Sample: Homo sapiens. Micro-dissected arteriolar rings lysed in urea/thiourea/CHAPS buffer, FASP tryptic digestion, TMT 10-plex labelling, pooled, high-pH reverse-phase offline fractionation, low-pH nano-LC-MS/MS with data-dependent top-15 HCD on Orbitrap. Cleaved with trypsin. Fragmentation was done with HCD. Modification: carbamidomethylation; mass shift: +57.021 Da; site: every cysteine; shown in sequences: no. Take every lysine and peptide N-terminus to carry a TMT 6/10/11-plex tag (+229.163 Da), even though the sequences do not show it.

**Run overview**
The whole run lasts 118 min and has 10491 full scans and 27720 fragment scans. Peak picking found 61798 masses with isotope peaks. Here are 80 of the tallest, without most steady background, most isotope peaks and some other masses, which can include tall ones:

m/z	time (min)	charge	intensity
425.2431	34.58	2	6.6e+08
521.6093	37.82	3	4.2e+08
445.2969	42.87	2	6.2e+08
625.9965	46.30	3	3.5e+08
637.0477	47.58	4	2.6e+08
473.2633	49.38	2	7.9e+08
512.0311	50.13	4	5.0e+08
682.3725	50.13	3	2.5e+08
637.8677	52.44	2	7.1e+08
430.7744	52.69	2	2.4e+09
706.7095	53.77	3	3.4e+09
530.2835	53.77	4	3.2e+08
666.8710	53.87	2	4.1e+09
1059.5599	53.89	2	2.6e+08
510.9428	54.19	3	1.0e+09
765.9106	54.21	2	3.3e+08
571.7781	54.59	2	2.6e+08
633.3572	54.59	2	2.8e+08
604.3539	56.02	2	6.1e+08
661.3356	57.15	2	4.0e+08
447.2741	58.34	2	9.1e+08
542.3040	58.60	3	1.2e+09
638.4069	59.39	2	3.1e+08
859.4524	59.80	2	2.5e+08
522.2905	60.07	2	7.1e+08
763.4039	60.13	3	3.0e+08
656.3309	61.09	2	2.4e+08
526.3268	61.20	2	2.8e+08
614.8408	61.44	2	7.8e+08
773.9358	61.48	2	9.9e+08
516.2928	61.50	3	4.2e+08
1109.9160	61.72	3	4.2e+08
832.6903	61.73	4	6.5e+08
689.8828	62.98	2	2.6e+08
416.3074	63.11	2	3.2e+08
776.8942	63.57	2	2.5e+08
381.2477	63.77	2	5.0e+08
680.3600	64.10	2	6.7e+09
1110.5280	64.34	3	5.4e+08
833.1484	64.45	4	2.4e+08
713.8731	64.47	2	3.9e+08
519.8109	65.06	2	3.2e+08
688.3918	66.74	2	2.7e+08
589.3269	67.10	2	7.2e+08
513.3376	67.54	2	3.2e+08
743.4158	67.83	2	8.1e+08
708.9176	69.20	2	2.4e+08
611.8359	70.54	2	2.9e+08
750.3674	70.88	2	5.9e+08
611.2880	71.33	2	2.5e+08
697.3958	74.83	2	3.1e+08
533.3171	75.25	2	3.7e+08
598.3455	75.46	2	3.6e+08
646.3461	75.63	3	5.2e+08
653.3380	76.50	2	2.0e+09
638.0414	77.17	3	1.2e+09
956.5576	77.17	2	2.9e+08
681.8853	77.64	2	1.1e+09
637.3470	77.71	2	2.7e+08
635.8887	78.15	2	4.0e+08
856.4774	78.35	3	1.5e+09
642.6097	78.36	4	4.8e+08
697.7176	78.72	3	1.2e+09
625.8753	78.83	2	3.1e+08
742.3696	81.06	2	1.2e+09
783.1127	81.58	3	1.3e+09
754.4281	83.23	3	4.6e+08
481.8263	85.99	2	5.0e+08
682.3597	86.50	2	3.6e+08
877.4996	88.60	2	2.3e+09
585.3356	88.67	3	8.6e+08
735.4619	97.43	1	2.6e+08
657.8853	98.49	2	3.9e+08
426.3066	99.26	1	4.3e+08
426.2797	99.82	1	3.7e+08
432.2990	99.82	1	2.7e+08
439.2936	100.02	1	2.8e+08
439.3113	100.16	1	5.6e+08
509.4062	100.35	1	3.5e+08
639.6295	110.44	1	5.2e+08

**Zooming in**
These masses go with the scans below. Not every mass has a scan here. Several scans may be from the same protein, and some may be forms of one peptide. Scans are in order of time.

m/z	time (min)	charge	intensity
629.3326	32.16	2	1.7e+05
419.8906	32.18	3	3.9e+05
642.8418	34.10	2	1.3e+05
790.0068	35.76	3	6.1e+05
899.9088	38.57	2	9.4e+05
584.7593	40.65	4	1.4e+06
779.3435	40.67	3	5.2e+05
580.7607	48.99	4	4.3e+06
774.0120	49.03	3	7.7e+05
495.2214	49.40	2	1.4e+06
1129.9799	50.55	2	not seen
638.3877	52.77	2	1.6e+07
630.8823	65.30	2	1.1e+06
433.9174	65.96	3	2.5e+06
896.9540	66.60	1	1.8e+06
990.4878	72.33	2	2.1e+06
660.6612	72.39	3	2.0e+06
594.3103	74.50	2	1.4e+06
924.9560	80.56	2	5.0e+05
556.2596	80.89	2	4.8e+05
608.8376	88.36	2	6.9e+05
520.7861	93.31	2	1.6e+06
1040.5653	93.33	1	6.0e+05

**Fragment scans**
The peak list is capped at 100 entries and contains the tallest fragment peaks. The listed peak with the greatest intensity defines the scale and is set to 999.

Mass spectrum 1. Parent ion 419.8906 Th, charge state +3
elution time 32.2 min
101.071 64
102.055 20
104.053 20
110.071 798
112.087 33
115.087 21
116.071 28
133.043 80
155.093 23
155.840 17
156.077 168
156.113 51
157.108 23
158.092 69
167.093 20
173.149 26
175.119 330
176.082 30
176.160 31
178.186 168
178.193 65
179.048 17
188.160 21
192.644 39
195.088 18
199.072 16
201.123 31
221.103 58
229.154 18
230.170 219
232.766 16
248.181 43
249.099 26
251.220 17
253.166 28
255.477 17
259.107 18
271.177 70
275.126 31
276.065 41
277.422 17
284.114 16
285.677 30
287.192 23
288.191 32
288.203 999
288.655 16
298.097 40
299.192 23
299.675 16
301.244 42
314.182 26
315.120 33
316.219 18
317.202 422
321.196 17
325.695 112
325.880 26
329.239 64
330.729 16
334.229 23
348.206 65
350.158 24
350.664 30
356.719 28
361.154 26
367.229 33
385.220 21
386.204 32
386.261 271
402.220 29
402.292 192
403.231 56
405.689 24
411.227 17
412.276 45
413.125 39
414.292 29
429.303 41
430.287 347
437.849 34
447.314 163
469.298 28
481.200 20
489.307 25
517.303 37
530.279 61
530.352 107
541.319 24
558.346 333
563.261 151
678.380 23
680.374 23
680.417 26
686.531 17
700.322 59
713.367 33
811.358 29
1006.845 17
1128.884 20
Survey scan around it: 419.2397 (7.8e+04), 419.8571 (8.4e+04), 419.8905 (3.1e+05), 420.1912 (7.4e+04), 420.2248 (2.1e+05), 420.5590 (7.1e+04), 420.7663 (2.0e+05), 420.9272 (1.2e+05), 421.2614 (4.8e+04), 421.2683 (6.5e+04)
Best match: SIQHCN(deam)IR (confident)
Source protein: Fibrillin-1 (FBN1, P35555)
Peak assignments: 175.119 = y1+, 288.203 = y2+, 403.231 = y3+, 563.261 = y4+, 700.322 = y5+, 350.664 = y5++, 317.202 = b1+, 430.287 = b2+, 558.346 = b3+, 348.206 = b4++, 157.108 = y1-H2O+, 158.092 = y1-NH3+, 271.177 = y2-NH3+, 385.220 = y3-H2O+, 386.204 = y3-NH3+, 811.358 = y6-NH3+, 412.276 = b2-H2O+, 541.319 = b3-NH3+, 678.380 = b4-NH3+, 402.292 = a2+, 530.352 = a3+, 276.065 = int(CN(deam)), 298.097 = int(HC), 413.125 = int(HCN(deam)), 101.071 = immonium Q, 110.071 = immonium H, 112.087 = immonium R-NH3, 133.043 = immonium C(cam), 230.170 = cleaved tag

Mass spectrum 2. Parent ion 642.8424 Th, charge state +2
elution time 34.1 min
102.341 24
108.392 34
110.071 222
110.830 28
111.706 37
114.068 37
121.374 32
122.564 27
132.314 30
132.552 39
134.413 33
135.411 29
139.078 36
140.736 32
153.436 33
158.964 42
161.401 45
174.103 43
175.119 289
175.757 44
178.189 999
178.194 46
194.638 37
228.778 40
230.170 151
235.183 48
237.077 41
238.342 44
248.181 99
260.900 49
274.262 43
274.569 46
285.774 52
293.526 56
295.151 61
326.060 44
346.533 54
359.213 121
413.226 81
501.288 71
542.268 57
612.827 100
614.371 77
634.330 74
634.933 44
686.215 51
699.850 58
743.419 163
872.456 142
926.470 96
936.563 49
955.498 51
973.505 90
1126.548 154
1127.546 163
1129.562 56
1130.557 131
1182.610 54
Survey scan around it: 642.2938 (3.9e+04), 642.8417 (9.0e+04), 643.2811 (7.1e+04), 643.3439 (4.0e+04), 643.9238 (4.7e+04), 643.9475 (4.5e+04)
Best match: EAALEETHR (confident)
Source protein: Dystrophin (DMD, P11532)
Peak assignments: 175.119 = y1+, 413.226 = y3+, 542.268 = y4+, 926.470 = y8+, 359.213 = b1+, 501.288 = b3+, 614.371 = b4+, 743.419 = b5+, 872.456 = b6+, 973.505 = b7+, 295.151 = y2-NH3+, 955.498 = b7-H2O+, 634.330 = parent-NH3++, 110.071 = immonium H, 230.170 = cleaved tag

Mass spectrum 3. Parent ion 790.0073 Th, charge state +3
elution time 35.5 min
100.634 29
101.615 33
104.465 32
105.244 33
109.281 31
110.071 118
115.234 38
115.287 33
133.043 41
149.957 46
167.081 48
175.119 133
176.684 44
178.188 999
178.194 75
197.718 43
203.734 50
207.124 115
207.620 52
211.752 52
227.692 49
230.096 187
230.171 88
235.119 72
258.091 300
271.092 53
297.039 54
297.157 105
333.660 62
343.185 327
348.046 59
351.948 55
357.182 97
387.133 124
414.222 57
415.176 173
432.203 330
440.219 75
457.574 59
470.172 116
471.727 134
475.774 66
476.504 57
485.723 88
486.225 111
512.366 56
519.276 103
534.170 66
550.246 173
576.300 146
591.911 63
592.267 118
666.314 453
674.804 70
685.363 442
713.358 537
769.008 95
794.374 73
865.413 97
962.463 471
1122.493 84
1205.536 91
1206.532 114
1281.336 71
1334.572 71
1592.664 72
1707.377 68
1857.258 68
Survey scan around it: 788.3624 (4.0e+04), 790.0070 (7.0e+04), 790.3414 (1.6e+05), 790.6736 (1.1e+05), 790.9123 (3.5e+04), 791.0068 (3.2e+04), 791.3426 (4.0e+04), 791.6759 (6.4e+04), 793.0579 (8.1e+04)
Best match: AW(diox)GHPCEM(ox)CPAQPHPCR (fairly confident)
Source protein: Fibrillin-1 (FBN1, P35555)
Peak assignments: 175.119 = y1+, 432.203 = y3+, 666.314 = y5+, 333.660 = y5++, 794.374 = y6+, 865.413 = y7+, 962.463 = y8+, 1122.493 = y9+, 519.276 = b2+, 576.300 = b3+, 713.358 = b4+, 357.182 = b4++, 485.723 = b6++, 550.246 = b7++, 415.176 = y3-NH3+, 1205.536 = y10-CH4SO+, 1334.572 = y11-CH4SO+, 685.363 = a4+, 297.157 = int(PAQ), 387.133 = int(PCE), 534.170 = int(PCEM(ox)), 110.071 = immonium H, 133.043 = immonium C(cam), 230.171 = cleaved tag, 1206.532 = y10-CH4SO+ 13C

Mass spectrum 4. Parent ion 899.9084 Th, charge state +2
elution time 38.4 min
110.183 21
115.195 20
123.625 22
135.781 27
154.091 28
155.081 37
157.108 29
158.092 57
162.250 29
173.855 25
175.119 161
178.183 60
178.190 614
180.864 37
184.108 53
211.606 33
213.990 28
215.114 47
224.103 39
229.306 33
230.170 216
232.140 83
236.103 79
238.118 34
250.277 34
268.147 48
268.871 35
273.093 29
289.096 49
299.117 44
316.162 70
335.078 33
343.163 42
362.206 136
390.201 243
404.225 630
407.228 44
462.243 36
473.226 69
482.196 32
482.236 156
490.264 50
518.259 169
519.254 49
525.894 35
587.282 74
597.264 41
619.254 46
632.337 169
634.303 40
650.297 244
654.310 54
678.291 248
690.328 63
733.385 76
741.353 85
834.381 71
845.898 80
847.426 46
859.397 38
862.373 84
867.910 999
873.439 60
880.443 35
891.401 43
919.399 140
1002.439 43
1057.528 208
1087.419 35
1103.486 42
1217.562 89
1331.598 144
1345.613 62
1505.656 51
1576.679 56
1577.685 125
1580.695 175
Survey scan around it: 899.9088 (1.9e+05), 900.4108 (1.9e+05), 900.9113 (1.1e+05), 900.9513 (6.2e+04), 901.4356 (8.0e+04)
Best match: CQCPSGM(ox)TLDATGR (confident)
Source protein: Fibrillin-1 (FBN1, P35555)
Peak assignments: 175.119 = y1+, 232.140 = y2+, 404.225 = y4+, 519.254 = y5+, 632.337 = y6+, 733.385 = y7+, 390.201 = b1+, 518.259 = b2+, 678.291 = b3+, 862.373 = b5+, 919.399 = b6+, 157.108 = y1-H2O+, 158.092 = y1-NH3+, 215.114 = y2-NH3+, 316.162 = y3-NH3+, 873.439 = y9-CH4SO+, 1057.528 = y11-CH4SO+, 1217.562 = y12-CH4SO+, 1345.613 = y13-CH4SO+, 1002.439 = b7-CH4SO+, 1103.486 = b8-CH4SO+, 1331.598 = b10-CH4SO+, 362.206 = a1+, 490.264 = a2+, 650.297 = a3+, 834.381 = a5+, 867.910 = parent-CH4SO++, 891.401 = parent-NH3++, 230.170 = cleaved tag

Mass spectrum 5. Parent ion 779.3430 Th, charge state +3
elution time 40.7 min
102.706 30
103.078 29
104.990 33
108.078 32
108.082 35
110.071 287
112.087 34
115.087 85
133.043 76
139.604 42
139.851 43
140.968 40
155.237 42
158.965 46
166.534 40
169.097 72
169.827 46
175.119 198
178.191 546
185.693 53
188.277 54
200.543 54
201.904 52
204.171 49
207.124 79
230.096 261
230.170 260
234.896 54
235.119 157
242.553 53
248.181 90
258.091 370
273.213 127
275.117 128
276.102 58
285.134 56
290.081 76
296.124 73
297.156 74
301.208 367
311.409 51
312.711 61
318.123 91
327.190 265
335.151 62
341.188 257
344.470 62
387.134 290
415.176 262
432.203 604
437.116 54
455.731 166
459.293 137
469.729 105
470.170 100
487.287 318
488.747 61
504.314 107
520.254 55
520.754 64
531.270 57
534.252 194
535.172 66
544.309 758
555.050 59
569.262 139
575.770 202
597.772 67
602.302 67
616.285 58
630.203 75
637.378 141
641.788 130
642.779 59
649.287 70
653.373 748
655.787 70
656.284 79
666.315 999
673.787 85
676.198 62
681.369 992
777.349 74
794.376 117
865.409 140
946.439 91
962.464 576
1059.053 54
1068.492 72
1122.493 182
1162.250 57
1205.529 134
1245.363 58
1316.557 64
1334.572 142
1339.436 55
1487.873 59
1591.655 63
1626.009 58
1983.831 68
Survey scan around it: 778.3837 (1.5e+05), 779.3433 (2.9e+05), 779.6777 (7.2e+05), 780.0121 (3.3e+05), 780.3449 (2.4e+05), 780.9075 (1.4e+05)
Compared with scan 3, the neutral mass is about 31.99 Da lighter. Recurring here: that scan's y1+, y3+, y5+, y6+, y7+, y8+ and y9+. Shifted by that mass, divided by the ion's charge: scan 3's b2+ to 487.287, b3+ to 544.309, b4+ to 681.369, b4++ to 341.188, b6++ to 469.729.
Best match: AWGHPCEM(ox)CPAQPHPCR (confident)
Source protein: Fibrillin-1 (FBN1, P35555)
Peak assignments: 175.119 = y1+, 335.151 = y2+, 432.203 = y3+, 569.262 = y4+, 285.134 = y4++, 666.315 = y5+, 794.376 = y6+, 865.409 = y7+, 962.464 = y8+, 1122.493 = y9+, 301.208 = b1+, 487.287 = b2+, 544.309 = b3+, 681.369 = b4+, 341.188 = b4++, 469.729 = b6++, 534.252 = b7++, 318.123 = y2-NH3+, 415.176 = y3-NH3+, 649.287 = y5-NH3+, 777.349 = y6-NH3+, 1205.529 = y10-CH4SO+, 1334.572 = y11-CH4SO+, 1591.655 = y13-CH4SO+, 273.213 = a1+, 459.293 = a2+, 653.373 = a4+, 169.097 = int(PA), 207.124 = int(HP-CO), 230.096 = int(PC-CO), 235.119 = int(HP), 258.091 = int(PC), 290.081 = int(CE), 297.156 = int(PAQ), 387.134 = int(PCE), 437.116 = int(CEM(ox)), 531.270 = int(PAQPH), 110.071 = immonium H, 112.087 = immonium R-NH3, 133.043 = immonium C(cam), 230.170 = cleaved tag

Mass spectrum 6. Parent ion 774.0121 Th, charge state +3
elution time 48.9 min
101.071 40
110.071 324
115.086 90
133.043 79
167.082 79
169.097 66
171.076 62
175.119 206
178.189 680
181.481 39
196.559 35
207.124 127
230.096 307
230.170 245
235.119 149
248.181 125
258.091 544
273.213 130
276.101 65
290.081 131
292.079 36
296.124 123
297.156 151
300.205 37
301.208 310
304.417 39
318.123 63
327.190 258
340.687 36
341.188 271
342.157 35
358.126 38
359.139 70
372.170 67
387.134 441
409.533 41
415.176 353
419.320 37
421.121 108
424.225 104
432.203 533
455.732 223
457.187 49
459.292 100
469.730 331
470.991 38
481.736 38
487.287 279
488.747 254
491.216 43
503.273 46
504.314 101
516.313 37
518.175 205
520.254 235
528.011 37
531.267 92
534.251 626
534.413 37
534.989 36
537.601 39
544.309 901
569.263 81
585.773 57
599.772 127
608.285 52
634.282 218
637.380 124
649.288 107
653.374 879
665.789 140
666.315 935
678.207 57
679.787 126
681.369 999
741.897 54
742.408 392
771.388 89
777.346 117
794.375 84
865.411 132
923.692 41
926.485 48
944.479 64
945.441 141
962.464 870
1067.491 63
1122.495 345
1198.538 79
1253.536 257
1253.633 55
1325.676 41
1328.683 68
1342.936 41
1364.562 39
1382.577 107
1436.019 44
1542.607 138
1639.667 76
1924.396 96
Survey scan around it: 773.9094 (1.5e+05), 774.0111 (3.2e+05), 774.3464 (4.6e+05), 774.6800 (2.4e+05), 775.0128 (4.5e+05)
Against scan 5, the neutral mass is about 15.99 Da lighter. Recurring here: scan 5's y1+, y3+, y4+, y5+, y6+, y7+, y8+ and y9+.
Best match: AWGHPCEMCPAQPHPCR (confident)
Source protein: Fibrillin-1 (FBN1, P35555)
Peak assignments: 175.119 = y1+, 432.203 = y3+, 569.263 = y4+, 666.315 = y5+, 794.375 = y6+, 865.411 = y7+, 962.464 = y8+, 481.736 = y8++, 1122.495 = y9+, 1253.536 = y10+, 1382.577 = y11+, 1542.607 = y12+, 1639.667 = y13+, 301.208 = b1+, 487.287 = b2+, 544.309 = b3+, 681.369 = b4+, 341.188 = b4++, 469.730 = b6++, 1067.491 = b7+, 534.251 = b7++, 1198.538 = b8+, 599.772 = b8++, 679.787 = b9++, 318.123 = y2-NH3+, 415.176 = y3-NH3+, 649.288 = y5-NH3+, 777.346 = y6-NH3+, 945.441 = y8-NH3+, 1364.562 = y11-H2O+, 273.213 = a1+, 459.292 = a2+, 516.313 = a3+, 653.374 = a4+, 169.097 = int(PA), 207.124 = int(HP-CO), 230.096 = int(PC-CO), 235.119 = int(HP), 258.091 = int(PC), 290.081 = int(CE), 292.079 = int(MC), 297.156 = int(PAQ), 387.134 = int(PCE), 421.121 = int(CEM), 457.187 = int(CPAQ), 518.175 = int(PCEM), 531.267 = int(PAQPH), 678.207 = int(PCEMC), 101.071 = immonium Q, 110.071 = immonium H, 133.043 = immonium C(cam), 230.170 = cleaved tag

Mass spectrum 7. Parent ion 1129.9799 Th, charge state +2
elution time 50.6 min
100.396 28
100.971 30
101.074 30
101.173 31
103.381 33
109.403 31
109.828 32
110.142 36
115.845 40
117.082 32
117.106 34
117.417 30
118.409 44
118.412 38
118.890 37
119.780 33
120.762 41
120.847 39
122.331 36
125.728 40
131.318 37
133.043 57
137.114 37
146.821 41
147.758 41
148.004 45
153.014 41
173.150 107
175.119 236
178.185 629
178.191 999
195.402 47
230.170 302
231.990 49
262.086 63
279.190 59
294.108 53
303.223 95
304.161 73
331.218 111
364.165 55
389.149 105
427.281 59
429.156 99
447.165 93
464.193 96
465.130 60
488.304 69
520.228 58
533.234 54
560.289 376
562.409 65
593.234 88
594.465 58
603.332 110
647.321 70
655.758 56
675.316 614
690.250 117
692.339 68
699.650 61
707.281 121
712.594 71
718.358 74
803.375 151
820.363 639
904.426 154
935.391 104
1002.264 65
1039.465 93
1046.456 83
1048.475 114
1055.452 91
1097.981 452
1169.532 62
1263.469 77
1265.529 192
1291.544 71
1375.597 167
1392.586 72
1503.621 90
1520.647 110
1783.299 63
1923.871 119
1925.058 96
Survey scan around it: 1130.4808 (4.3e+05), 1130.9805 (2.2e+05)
Best match: TNDDQTM(ox)CLDINECER (confident)
Source protein: Fibrillin-1 (FBN1, P35555)
Peak assignments: 175.119 = y1+, 304.161 = y2+, 464.193 = y3+, 593.234 = y4+, 707.281 = y5+, 820.363 = y6+, 935.391 = y7+, 1048.475 = y8+, 331.218 = b1+, 560.289 = b3+, 675.316 = b4+, 803.375 = b5+, 904.426 = b6+, 447.165 = y3-NH3+, 690.250 = y5-NH3+, 1291.544 = y10-CH4SO+, 1392.586 = y11-CH4SO+, 1520.647 = y12-CH4SO+, 1375.597 = b10-CH4SO+, 303.223 = a1+, 647.321 = a4+, 1097.981 = parent-CH4SO++, 389.149 = int(CLD), 133.043 = immonium C(cam), 230.170 = cleaved tag

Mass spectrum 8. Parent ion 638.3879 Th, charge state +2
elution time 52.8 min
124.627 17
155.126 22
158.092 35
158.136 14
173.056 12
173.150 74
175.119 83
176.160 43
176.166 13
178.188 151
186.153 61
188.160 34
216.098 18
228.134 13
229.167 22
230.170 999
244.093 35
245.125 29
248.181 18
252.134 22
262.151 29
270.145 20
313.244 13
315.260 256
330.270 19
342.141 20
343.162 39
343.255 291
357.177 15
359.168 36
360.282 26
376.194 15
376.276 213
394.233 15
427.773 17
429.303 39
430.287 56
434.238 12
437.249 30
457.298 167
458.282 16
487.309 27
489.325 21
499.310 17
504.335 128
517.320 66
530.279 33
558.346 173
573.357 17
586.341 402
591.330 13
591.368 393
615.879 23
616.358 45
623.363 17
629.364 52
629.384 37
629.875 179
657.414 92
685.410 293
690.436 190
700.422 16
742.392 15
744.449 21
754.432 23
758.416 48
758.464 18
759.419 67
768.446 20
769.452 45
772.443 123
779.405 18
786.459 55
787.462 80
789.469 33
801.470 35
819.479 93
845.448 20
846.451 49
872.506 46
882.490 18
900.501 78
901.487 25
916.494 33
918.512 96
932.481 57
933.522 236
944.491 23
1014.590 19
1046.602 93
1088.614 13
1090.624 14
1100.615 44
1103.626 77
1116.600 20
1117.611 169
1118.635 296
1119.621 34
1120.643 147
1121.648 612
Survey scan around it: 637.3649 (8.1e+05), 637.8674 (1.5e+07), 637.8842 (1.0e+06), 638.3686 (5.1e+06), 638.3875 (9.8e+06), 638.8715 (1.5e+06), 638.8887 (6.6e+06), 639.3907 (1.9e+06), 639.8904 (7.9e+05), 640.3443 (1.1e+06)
Best match: LNEVSQK (confident)
Source protein: Fibrillin-1 (FBN1, P35555)
Peak assignments: 376.276 = y1+, 504.335 = y2+, 591.368 = y3+, 690.436 = y4+, 819.479 = y5+, 933.522 = y6+, 343.255 = b1+, 457.298 = b2+, 586.341 = b3+, 685.410 = b4+, 772.443 = b5+, 900.501 = b6+, 487.309 = y2-NH3+, 573.357 = y3-H2O+, 801.470 = y5-H2O+, 916.494 = y6-NH3+, 754.432 = b5-H2O+, 882.490 = b6-H2O+, 315.260 = a1+, 429.303 = a2+, 558.346 = a3+, 657.414 = a4+, 744.449 = a5+, 872.506 = a6+, 629.384 = parent-H2O++, 629.875 = parent-NH3++, 216.098 = int(SQ), 244.093 = int(NE), 343.162 = int(NEV), 230.170 = cleaved tag
Probable second peptide in the scan: LSSPATLNSR, 2+, precursor 637.87. Ions: 175.119 = y1+, 262.151 = y2+, 376.194 = y3+, 430.287 = b2+, 517.320 = b3+, 758.416 = y7+, 786.459 = b6+, 845.448 = y8+, 932.481 = y9+, 1100.615 = b9+

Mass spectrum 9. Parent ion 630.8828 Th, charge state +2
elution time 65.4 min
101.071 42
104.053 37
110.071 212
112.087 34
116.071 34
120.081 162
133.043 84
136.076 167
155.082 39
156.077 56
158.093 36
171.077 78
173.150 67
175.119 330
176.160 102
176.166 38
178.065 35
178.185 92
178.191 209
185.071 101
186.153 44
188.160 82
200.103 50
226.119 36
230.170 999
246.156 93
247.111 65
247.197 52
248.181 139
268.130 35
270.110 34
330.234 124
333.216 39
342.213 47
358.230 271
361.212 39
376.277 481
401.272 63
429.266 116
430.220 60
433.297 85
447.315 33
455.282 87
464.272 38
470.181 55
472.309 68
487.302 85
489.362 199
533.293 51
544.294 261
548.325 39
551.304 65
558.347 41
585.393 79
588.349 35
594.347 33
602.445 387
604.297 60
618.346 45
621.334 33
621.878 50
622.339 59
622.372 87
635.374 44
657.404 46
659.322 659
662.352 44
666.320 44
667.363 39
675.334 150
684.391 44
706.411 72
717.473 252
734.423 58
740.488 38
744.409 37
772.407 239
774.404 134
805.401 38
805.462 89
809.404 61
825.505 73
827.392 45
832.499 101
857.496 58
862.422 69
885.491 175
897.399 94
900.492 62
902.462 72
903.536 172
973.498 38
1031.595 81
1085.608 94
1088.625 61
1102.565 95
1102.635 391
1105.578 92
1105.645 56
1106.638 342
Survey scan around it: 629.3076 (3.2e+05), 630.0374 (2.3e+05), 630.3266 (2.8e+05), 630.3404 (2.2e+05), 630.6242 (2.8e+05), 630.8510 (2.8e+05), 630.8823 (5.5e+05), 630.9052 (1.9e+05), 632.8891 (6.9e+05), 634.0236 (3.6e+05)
Best match: QADDLLK (confident)
Source protein: Dystrophin (DMD, P11532)
Peak assignments: 376.277 = y1+, 489.362 = y2+, 602.445 = y3+, 717.473 = y4+, 832.499 = y5+, 903.536 = y6+, 358.230 = b1+, 429.266 = b2+, 544.294 = b3+, 659.322 = b4+, 772.407 = b5+, 885.491 = b6+, 330.234 = a1+, 401.272 = a2+, 744.409 = a5+, 857.496 = a6+, 621.878 = parent-H2O++, 622.372 = parent-NH3++, 101.071 = immonium Q, 230.170 = cleaved tag

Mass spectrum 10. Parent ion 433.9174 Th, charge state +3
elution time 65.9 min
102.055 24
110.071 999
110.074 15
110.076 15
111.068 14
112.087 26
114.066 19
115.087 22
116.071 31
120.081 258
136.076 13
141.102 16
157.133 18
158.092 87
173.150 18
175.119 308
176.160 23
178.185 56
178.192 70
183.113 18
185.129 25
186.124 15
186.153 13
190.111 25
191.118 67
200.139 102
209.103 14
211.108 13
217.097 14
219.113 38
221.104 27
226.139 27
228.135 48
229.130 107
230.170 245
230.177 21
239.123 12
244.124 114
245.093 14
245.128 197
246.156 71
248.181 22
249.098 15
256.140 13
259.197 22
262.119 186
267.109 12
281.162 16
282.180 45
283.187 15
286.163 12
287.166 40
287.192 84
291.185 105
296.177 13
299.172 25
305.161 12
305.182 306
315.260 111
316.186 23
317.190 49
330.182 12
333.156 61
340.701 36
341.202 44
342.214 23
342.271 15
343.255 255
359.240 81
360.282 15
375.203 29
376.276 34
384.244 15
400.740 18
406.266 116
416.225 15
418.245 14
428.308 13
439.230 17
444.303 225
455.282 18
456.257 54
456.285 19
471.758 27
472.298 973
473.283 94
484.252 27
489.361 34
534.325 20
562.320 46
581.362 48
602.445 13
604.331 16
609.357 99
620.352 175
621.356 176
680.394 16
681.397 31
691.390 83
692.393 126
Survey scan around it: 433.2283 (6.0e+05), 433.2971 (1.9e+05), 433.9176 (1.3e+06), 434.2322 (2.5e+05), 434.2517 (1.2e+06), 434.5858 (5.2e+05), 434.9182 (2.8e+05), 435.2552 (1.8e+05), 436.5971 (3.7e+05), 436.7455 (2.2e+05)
Best match: LEHAFNIAR (confident)
Source protein: Dystrophin (DMD, P11532)
Peak assignments: 175.119 = y1+, 246.156 = y2+, 359.240 = y3+, 473.283 = y4+, 620.352 = y5+, 691.390 = y6+, 343.255 = b1+, 472.298 = b2+, 609.357 = b3+, 305.182 = b3++, 680.394 = b4+, 340.701 = b4++, 158.092 = y1-NH3+, 229.130 = y2-NH3+, 342.214 = y3-NH3+, 456.257 = y4-NH3+, 296.177 = b3-H2O++, 315.260 = a1+, 444.303 = a2+, 581.362 = a3+, 157.133 = int(IA-CO), 185.129 = int(IA), 191.118 = int(AF-CO), 200.139 = int(NI-CO), 209.103 = int(HA), 219.113 = int(AF), 228.135 = int(NI), 249.098 = int(EH-H2O), 262.119 = int(FN), 267.109 = int(EH), 299.172 = int(NIA), 333.156 = int(AFN), 375.203 = int(FNI), 102.055 = immonium E, 110.071 = immonium H, 112.087 = immonium R-NH3, 120.081 = immonium F, 230.170 = cleaved tag

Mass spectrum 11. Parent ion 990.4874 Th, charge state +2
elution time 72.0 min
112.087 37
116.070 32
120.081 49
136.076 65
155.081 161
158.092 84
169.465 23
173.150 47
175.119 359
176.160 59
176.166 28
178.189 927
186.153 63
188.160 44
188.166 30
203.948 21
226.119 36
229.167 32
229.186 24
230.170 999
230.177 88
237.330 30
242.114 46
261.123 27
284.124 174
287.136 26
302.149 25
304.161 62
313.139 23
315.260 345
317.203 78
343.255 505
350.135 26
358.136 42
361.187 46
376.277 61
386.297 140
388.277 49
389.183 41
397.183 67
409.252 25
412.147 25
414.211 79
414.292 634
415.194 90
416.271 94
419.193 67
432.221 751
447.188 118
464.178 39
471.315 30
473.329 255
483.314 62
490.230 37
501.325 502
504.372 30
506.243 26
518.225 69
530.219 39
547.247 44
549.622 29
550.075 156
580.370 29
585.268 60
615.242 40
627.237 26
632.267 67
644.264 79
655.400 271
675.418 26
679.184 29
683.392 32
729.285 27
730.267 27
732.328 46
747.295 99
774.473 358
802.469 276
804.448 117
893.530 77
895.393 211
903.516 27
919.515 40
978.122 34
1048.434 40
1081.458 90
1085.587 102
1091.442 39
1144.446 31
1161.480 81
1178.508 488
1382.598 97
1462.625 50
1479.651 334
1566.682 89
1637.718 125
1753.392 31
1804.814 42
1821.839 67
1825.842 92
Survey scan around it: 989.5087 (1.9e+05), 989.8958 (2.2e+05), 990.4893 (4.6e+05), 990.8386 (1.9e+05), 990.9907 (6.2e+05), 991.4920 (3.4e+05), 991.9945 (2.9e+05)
Best match: LASPGFPGEYANDQER (confident)
Source protein: Mannan-binding lectin serine protease 2 (MASP2, O00187)
Peak assignments: 175.119 = y1+, 304.161 = y2+, 432.221 = y3+, 547.247 = y4+, 732.328 = y6+, 895.393 = y7+, 1081.458 = y9+, 1178.508 = y10+, 1382.598 = y12+, 1479.651 = y13+, 1566.682 = y14+, 1637.718 = y15+, 343.255 = b1+, 414.292 = b2+, 501.325 = b3+, 655.400 = b5+, 802.469 = b6+, 1085.587 = b9+, 158.092 = y1-NH3+, 287.136 = y2-NH3+, 414.211 = y3-H2O+, 415.194 = y3-NH3+, 530.219 = y4-NH3+, 644.264 = y5-NH3+, 1161.480 = y10-NH3+, 1462.625 = y13-NH3+, 483.314 = b3-H2O+, 580.370 = b4-H2O+, 315.260 = a1+, 386.297 = a2+, 473.329 = a3+, 774.473 = a6+, 155.081 = int(PG), 242.114 = int(SPG), 284.124 = int(PGE), 302.149 = int(PGF), 350.135 = int(GEY), 358.136 = int(NDQ), 389.183 = int(SPGF), 447.188 = int(PGEY), 464.178 = int(YAND), 518.225 = int(PGEYA), 585.268 = int(PGFPGE), 632.267 = int(PGEYAN), 112.087 = immonium R-NH3, 120.081 = immonium F, 136.076 = immonium Y, 230.170 = cleaved tag

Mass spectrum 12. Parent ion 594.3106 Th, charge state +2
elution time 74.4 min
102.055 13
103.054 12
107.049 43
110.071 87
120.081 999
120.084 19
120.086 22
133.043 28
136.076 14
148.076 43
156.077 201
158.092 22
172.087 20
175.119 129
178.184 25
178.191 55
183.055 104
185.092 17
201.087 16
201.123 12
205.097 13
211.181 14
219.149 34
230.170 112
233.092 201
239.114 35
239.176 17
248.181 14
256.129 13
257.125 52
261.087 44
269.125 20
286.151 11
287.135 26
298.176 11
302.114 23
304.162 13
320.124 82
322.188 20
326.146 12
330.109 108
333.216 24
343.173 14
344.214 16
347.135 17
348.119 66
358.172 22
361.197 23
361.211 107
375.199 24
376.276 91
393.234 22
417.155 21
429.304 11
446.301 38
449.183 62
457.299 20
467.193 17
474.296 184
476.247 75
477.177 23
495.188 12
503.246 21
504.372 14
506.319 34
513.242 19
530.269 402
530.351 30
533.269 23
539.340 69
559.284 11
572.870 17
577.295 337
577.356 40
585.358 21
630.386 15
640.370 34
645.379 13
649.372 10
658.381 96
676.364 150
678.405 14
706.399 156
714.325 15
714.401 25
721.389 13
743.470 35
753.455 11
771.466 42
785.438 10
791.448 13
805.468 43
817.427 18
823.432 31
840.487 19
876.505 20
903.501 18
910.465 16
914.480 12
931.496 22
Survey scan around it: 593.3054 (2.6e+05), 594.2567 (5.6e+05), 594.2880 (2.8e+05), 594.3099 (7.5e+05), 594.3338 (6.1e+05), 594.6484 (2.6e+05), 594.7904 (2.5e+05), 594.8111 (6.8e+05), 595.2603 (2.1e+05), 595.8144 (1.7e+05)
Best match: MIPSLCTH (confident)
Source protein: Fibrillin-1 (FBN1, P35555)
Peak assignments: 156.077 = y1+, 257.125 = y2+, 417.155 = y3+, 714.325 = y6+, 361.211 = b1+, 474.296 = b2+, 658.381 = b4+, 771.466 = b5+, 931.496 = b6+, 239.114 = y2-H2O+, 640.370 = b4-H2O+, 753.455 = b5-H2O+, 333.216 = a1+, 446.301 = a2+, 630.386 = a4+, 743.470 = a5+, 903.501 = a6+, 110.071 = immonium H, 133.043 = immonium C(cam), 230.170 = cleaved tag

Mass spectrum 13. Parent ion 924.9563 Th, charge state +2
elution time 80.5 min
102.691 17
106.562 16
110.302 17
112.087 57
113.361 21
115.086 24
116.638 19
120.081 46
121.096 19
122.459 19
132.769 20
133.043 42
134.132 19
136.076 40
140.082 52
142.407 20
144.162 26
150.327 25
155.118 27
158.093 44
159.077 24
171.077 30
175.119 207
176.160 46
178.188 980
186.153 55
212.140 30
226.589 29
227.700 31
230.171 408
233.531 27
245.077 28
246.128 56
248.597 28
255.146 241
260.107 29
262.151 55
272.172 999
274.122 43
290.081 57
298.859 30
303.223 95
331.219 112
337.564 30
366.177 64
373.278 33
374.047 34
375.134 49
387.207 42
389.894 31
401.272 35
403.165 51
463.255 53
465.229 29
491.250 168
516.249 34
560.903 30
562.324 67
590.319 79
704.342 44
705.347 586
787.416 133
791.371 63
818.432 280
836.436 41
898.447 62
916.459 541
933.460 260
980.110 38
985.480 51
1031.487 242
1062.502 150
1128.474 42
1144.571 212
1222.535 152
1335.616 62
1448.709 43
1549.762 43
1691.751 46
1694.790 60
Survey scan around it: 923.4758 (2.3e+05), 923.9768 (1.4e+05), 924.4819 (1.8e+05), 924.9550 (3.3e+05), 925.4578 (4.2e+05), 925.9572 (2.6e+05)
Best match: TCVDIN(deam)ECLLEPR (confident)
Source protein: Fibrillin-1 (FBN1, P35555)
Peak assignments: 175.119 = y1+, 272.172 = y2+, 787.416 = y6+, 916.459 = y7+, 1031.487 = y8+, 516.249 = y8++, 1144.571 = y9+, 331.219 = b1+, 491.250 = b2+, 590.319 = b3+, 705.347 = b4+, 818.432 = b5+, 933.460 = b6+, 1062.502 = b7+, 1222.535 = b8+, 1335.616 = b9+, 1448.709 = b10+, 158.093 = y1-NH3+, 255.146 = y2-NH3+, 898.447 = y7-H2O+, 303.223 = a1+, 463.255 = a2+, 562.324 = a3+, 245.077 = int(N(deam)E), 246.128 = int(CL-CO), 260.107 = int(CV), 274.122 = int(CL), 290.081 = int(EC), 375.134 = int(CVD), 387.207 = int(CLL), 403.165 = int(ECL), 112.087 = immonium R-NH3, 133.043 = immonium C(cam), 230.171 = cleaved tag

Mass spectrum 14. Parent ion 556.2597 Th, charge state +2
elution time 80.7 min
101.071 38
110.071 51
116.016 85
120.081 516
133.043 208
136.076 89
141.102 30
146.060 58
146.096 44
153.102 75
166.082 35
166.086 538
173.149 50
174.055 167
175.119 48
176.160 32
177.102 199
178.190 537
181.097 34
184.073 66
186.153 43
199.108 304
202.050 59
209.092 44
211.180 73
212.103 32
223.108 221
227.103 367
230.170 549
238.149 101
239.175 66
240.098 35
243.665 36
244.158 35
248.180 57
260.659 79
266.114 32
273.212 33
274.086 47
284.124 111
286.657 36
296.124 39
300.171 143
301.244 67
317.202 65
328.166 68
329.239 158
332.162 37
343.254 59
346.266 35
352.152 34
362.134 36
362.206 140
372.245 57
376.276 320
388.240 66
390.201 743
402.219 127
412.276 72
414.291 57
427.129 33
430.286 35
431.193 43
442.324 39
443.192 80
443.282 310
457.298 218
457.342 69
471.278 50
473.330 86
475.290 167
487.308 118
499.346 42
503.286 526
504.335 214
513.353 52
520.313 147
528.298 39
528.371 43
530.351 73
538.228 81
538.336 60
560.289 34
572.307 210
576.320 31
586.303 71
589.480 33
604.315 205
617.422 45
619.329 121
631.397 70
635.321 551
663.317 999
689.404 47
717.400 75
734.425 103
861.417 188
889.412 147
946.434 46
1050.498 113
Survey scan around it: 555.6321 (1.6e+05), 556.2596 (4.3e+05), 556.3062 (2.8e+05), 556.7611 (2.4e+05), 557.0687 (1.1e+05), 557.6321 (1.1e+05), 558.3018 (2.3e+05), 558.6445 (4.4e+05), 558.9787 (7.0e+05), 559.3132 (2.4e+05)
Best match: CLCPEGF (fairly confident)
Source protein: Fibrillin-1 (FBN1, P35555) (or a close relative)
Peak assignments: 166.086 = y1+, 223.108 = y2+, 352.152 = y3+, 390.201 = b1+, 503.286 = b2+, 663.317 = b3+, 889.412 = b5+, 946.434 = b6+, 431.193 = y4-H2O+, 362.206 = a1+, 475.290 = a2+, 635.321 = a3+, 861.417 = a5+, 266.114 = int(PEG-H2O), 284.124 = int(PEG), 120.081 = immonium F, 133.043 = immonium C(cam), 230.170 = cleaved tag

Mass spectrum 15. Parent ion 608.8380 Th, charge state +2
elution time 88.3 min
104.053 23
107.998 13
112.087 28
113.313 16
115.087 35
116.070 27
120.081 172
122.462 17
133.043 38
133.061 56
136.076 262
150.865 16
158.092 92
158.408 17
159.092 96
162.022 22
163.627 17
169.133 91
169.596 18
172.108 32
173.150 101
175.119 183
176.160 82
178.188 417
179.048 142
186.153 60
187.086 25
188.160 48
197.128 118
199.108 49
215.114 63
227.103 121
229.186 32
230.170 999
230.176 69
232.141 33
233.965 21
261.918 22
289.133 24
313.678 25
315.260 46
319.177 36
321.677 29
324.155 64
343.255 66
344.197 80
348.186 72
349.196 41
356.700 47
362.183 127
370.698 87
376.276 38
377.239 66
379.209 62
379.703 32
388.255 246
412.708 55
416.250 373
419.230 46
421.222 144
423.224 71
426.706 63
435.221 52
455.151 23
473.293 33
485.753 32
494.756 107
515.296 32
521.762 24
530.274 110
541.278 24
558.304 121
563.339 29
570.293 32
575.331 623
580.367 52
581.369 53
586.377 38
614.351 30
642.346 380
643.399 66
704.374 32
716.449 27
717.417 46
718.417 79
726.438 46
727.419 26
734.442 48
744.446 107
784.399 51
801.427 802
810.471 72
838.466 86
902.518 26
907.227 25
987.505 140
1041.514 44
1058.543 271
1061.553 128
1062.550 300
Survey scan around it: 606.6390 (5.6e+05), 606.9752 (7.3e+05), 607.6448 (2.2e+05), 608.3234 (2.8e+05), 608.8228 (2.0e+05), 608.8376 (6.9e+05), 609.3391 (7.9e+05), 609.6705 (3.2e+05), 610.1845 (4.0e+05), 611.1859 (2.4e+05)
Best match: WPEPVFGR (confident)
Source protein: Mannan-binding lectin serine protease 2 (MASP2, O00187)
Peak assignments: 175.119 = y1+, 232.141 = y2+, 379.209 = y3+, 575.331 = y5+, 704.374 = y6+, 801.427 = y7+, 416.250 = b1+, 642.346 = b3+, 838.466 = b5+, 158.092 = y1-NH3+, 215.114 = y2-NH3+, 362.183 = y3-NH3+, 558.304 = y5-NH3+, 784.399 = y7-NH3+, 388.255 = a1+, 614.351 = a3+, 810.471 = a5+, 324.155 = int(PEP), 344.197 = int(PVF), 423.224 = int(PEPV), 570.293 = int(PEPVF), 112.087 = immonium R-NH3, 120.081 = immonium F, 159.092 = immonium W, 230.170 = cleaved tag

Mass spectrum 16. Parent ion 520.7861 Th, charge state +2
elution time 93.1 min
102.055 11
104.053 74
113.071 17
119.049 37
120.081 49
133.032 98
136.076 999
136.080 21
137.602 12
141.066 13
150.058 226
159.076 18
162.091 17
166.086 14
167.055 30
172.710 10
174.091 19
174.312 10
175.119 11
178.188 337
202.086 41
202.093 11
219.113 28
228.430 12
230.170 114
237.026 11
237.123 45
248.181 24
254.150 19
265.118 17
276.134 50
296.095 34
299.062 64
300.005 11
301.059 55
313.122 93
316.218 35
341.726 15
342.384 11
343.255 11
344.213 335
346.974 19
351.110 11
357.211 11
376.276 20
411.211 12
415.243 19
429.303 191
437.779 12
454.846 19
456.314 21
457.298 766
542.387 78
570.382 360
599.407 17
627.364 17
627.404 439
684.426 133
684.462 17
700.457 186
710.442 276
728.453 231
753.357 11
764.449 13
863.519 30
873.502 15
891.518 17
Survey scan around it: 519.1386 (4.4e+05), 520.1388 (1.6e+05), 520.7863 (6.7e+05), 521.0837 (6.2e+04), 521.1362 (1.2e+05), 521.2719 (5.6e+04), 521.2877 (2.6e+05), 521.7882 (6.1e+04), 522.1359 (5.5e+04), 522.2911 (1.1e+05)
Best match: NLIGTYM (confident)
Source protein: Fibrillin-1 (FBN1, P35555)
Peak assignments: 150.058 = y1+, 313.122 = y2+, 344.213 = b1+, 457.298 = b2+, 570.382 = b3+, 627.404 = b4+, 728.453 = b5+, 891.518 = b6+, 710.442 = b5-H2O+, 873.502 = b6-H2O+, 316.218 = a1+, 429.303 = a2+, 542.387 = a3+, 599.407 = a4+, 700.457 = a5+, 863.519 = a6+, 141.066 = int(GT-H2O), 159.076 = int(GT), 237.123 = int(TY-CO), 265.118 = int(TY), 104.053 = immonium M, 136.076 = immonium Y, 230.170 = cleaved tag

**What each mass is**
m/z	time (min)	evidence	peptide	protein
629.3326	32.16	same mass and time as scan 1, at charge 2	SIQHCN(deam)IR	FBN1
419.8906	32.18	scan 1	SIQHCN(deam)IR	FBN1
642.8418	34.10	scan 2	EAALEETHR	DMD
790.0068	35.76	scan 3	AW(diox)GHPCEM(ox)CPAQPHPCR	FBN1
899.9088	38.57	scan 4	CQCPSGM(ox)TLDATGR	FBN1
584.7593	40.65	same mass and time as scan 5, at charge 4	AWGHPCEM(ox)CPAQPHPCR	FBN1
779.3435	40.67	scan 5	AWGHPCEM(ox)CPAQPHPCR	FBN1
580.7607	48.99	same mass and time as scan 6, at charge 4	AWGHPCEMCPAQPHPCR	FBN1
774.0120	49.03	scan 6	AWGHPCEMCPAQPHPCR	FBN1
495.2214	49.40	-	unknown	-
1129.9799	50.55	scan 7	TNDDQTM(ox)CLDINECER	FBN1
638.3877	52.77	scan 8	LNEVSQK	FBN1
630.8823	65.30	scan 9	QADDLLK	DMD
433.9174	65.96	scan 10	LEHAFNIAR	DMD
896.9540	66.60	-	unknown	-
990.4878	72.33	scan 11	LASPGFPGEYANDQER	MASP2
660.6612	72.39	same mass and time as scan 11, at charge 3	LASPGFPGEYANDQER	MASP2
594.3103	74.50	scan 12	MIPSLCTH	FBN1
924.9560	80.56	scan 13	TCVDIN(deam)ECLLEPR	FBN1
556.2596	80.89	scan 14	CLCPEGF	FBN1 (or a close relative)
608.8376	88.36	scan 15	WPEPVFGR	MASP2
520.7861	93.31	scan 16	NLIGTYM	FBN1
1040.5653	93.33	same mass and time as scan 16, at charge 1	NLIGTYM	FBN1

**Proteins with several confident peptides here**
- Scans 1, 3, 4, 5, 6, 7, 8, 12, 13, 14 and 16: 9 peptides of Fibrillin-1 (FBN1, P35555). These scans cover residues 115-122, 216-232, 279-285, 935-948, 1034-1041, 1882-1897, 1970-1982, 2038-2044 and 2267-2273 of its 2871 residues. 1 of the peptides could also come from a close relative.
- Scans 2, 9 and 10: 3 peptides of Dystrophin (DMD, P11532). These scans cover residues 196-204, 1885-1891 and 2681-2689 of its 3685 residues.
- Scans 11 and 15: 2 peptides of Mannan-binding lectin serine protease 2 (MASP2, O00187). These scans cover residues 22-45 of its 686 residues.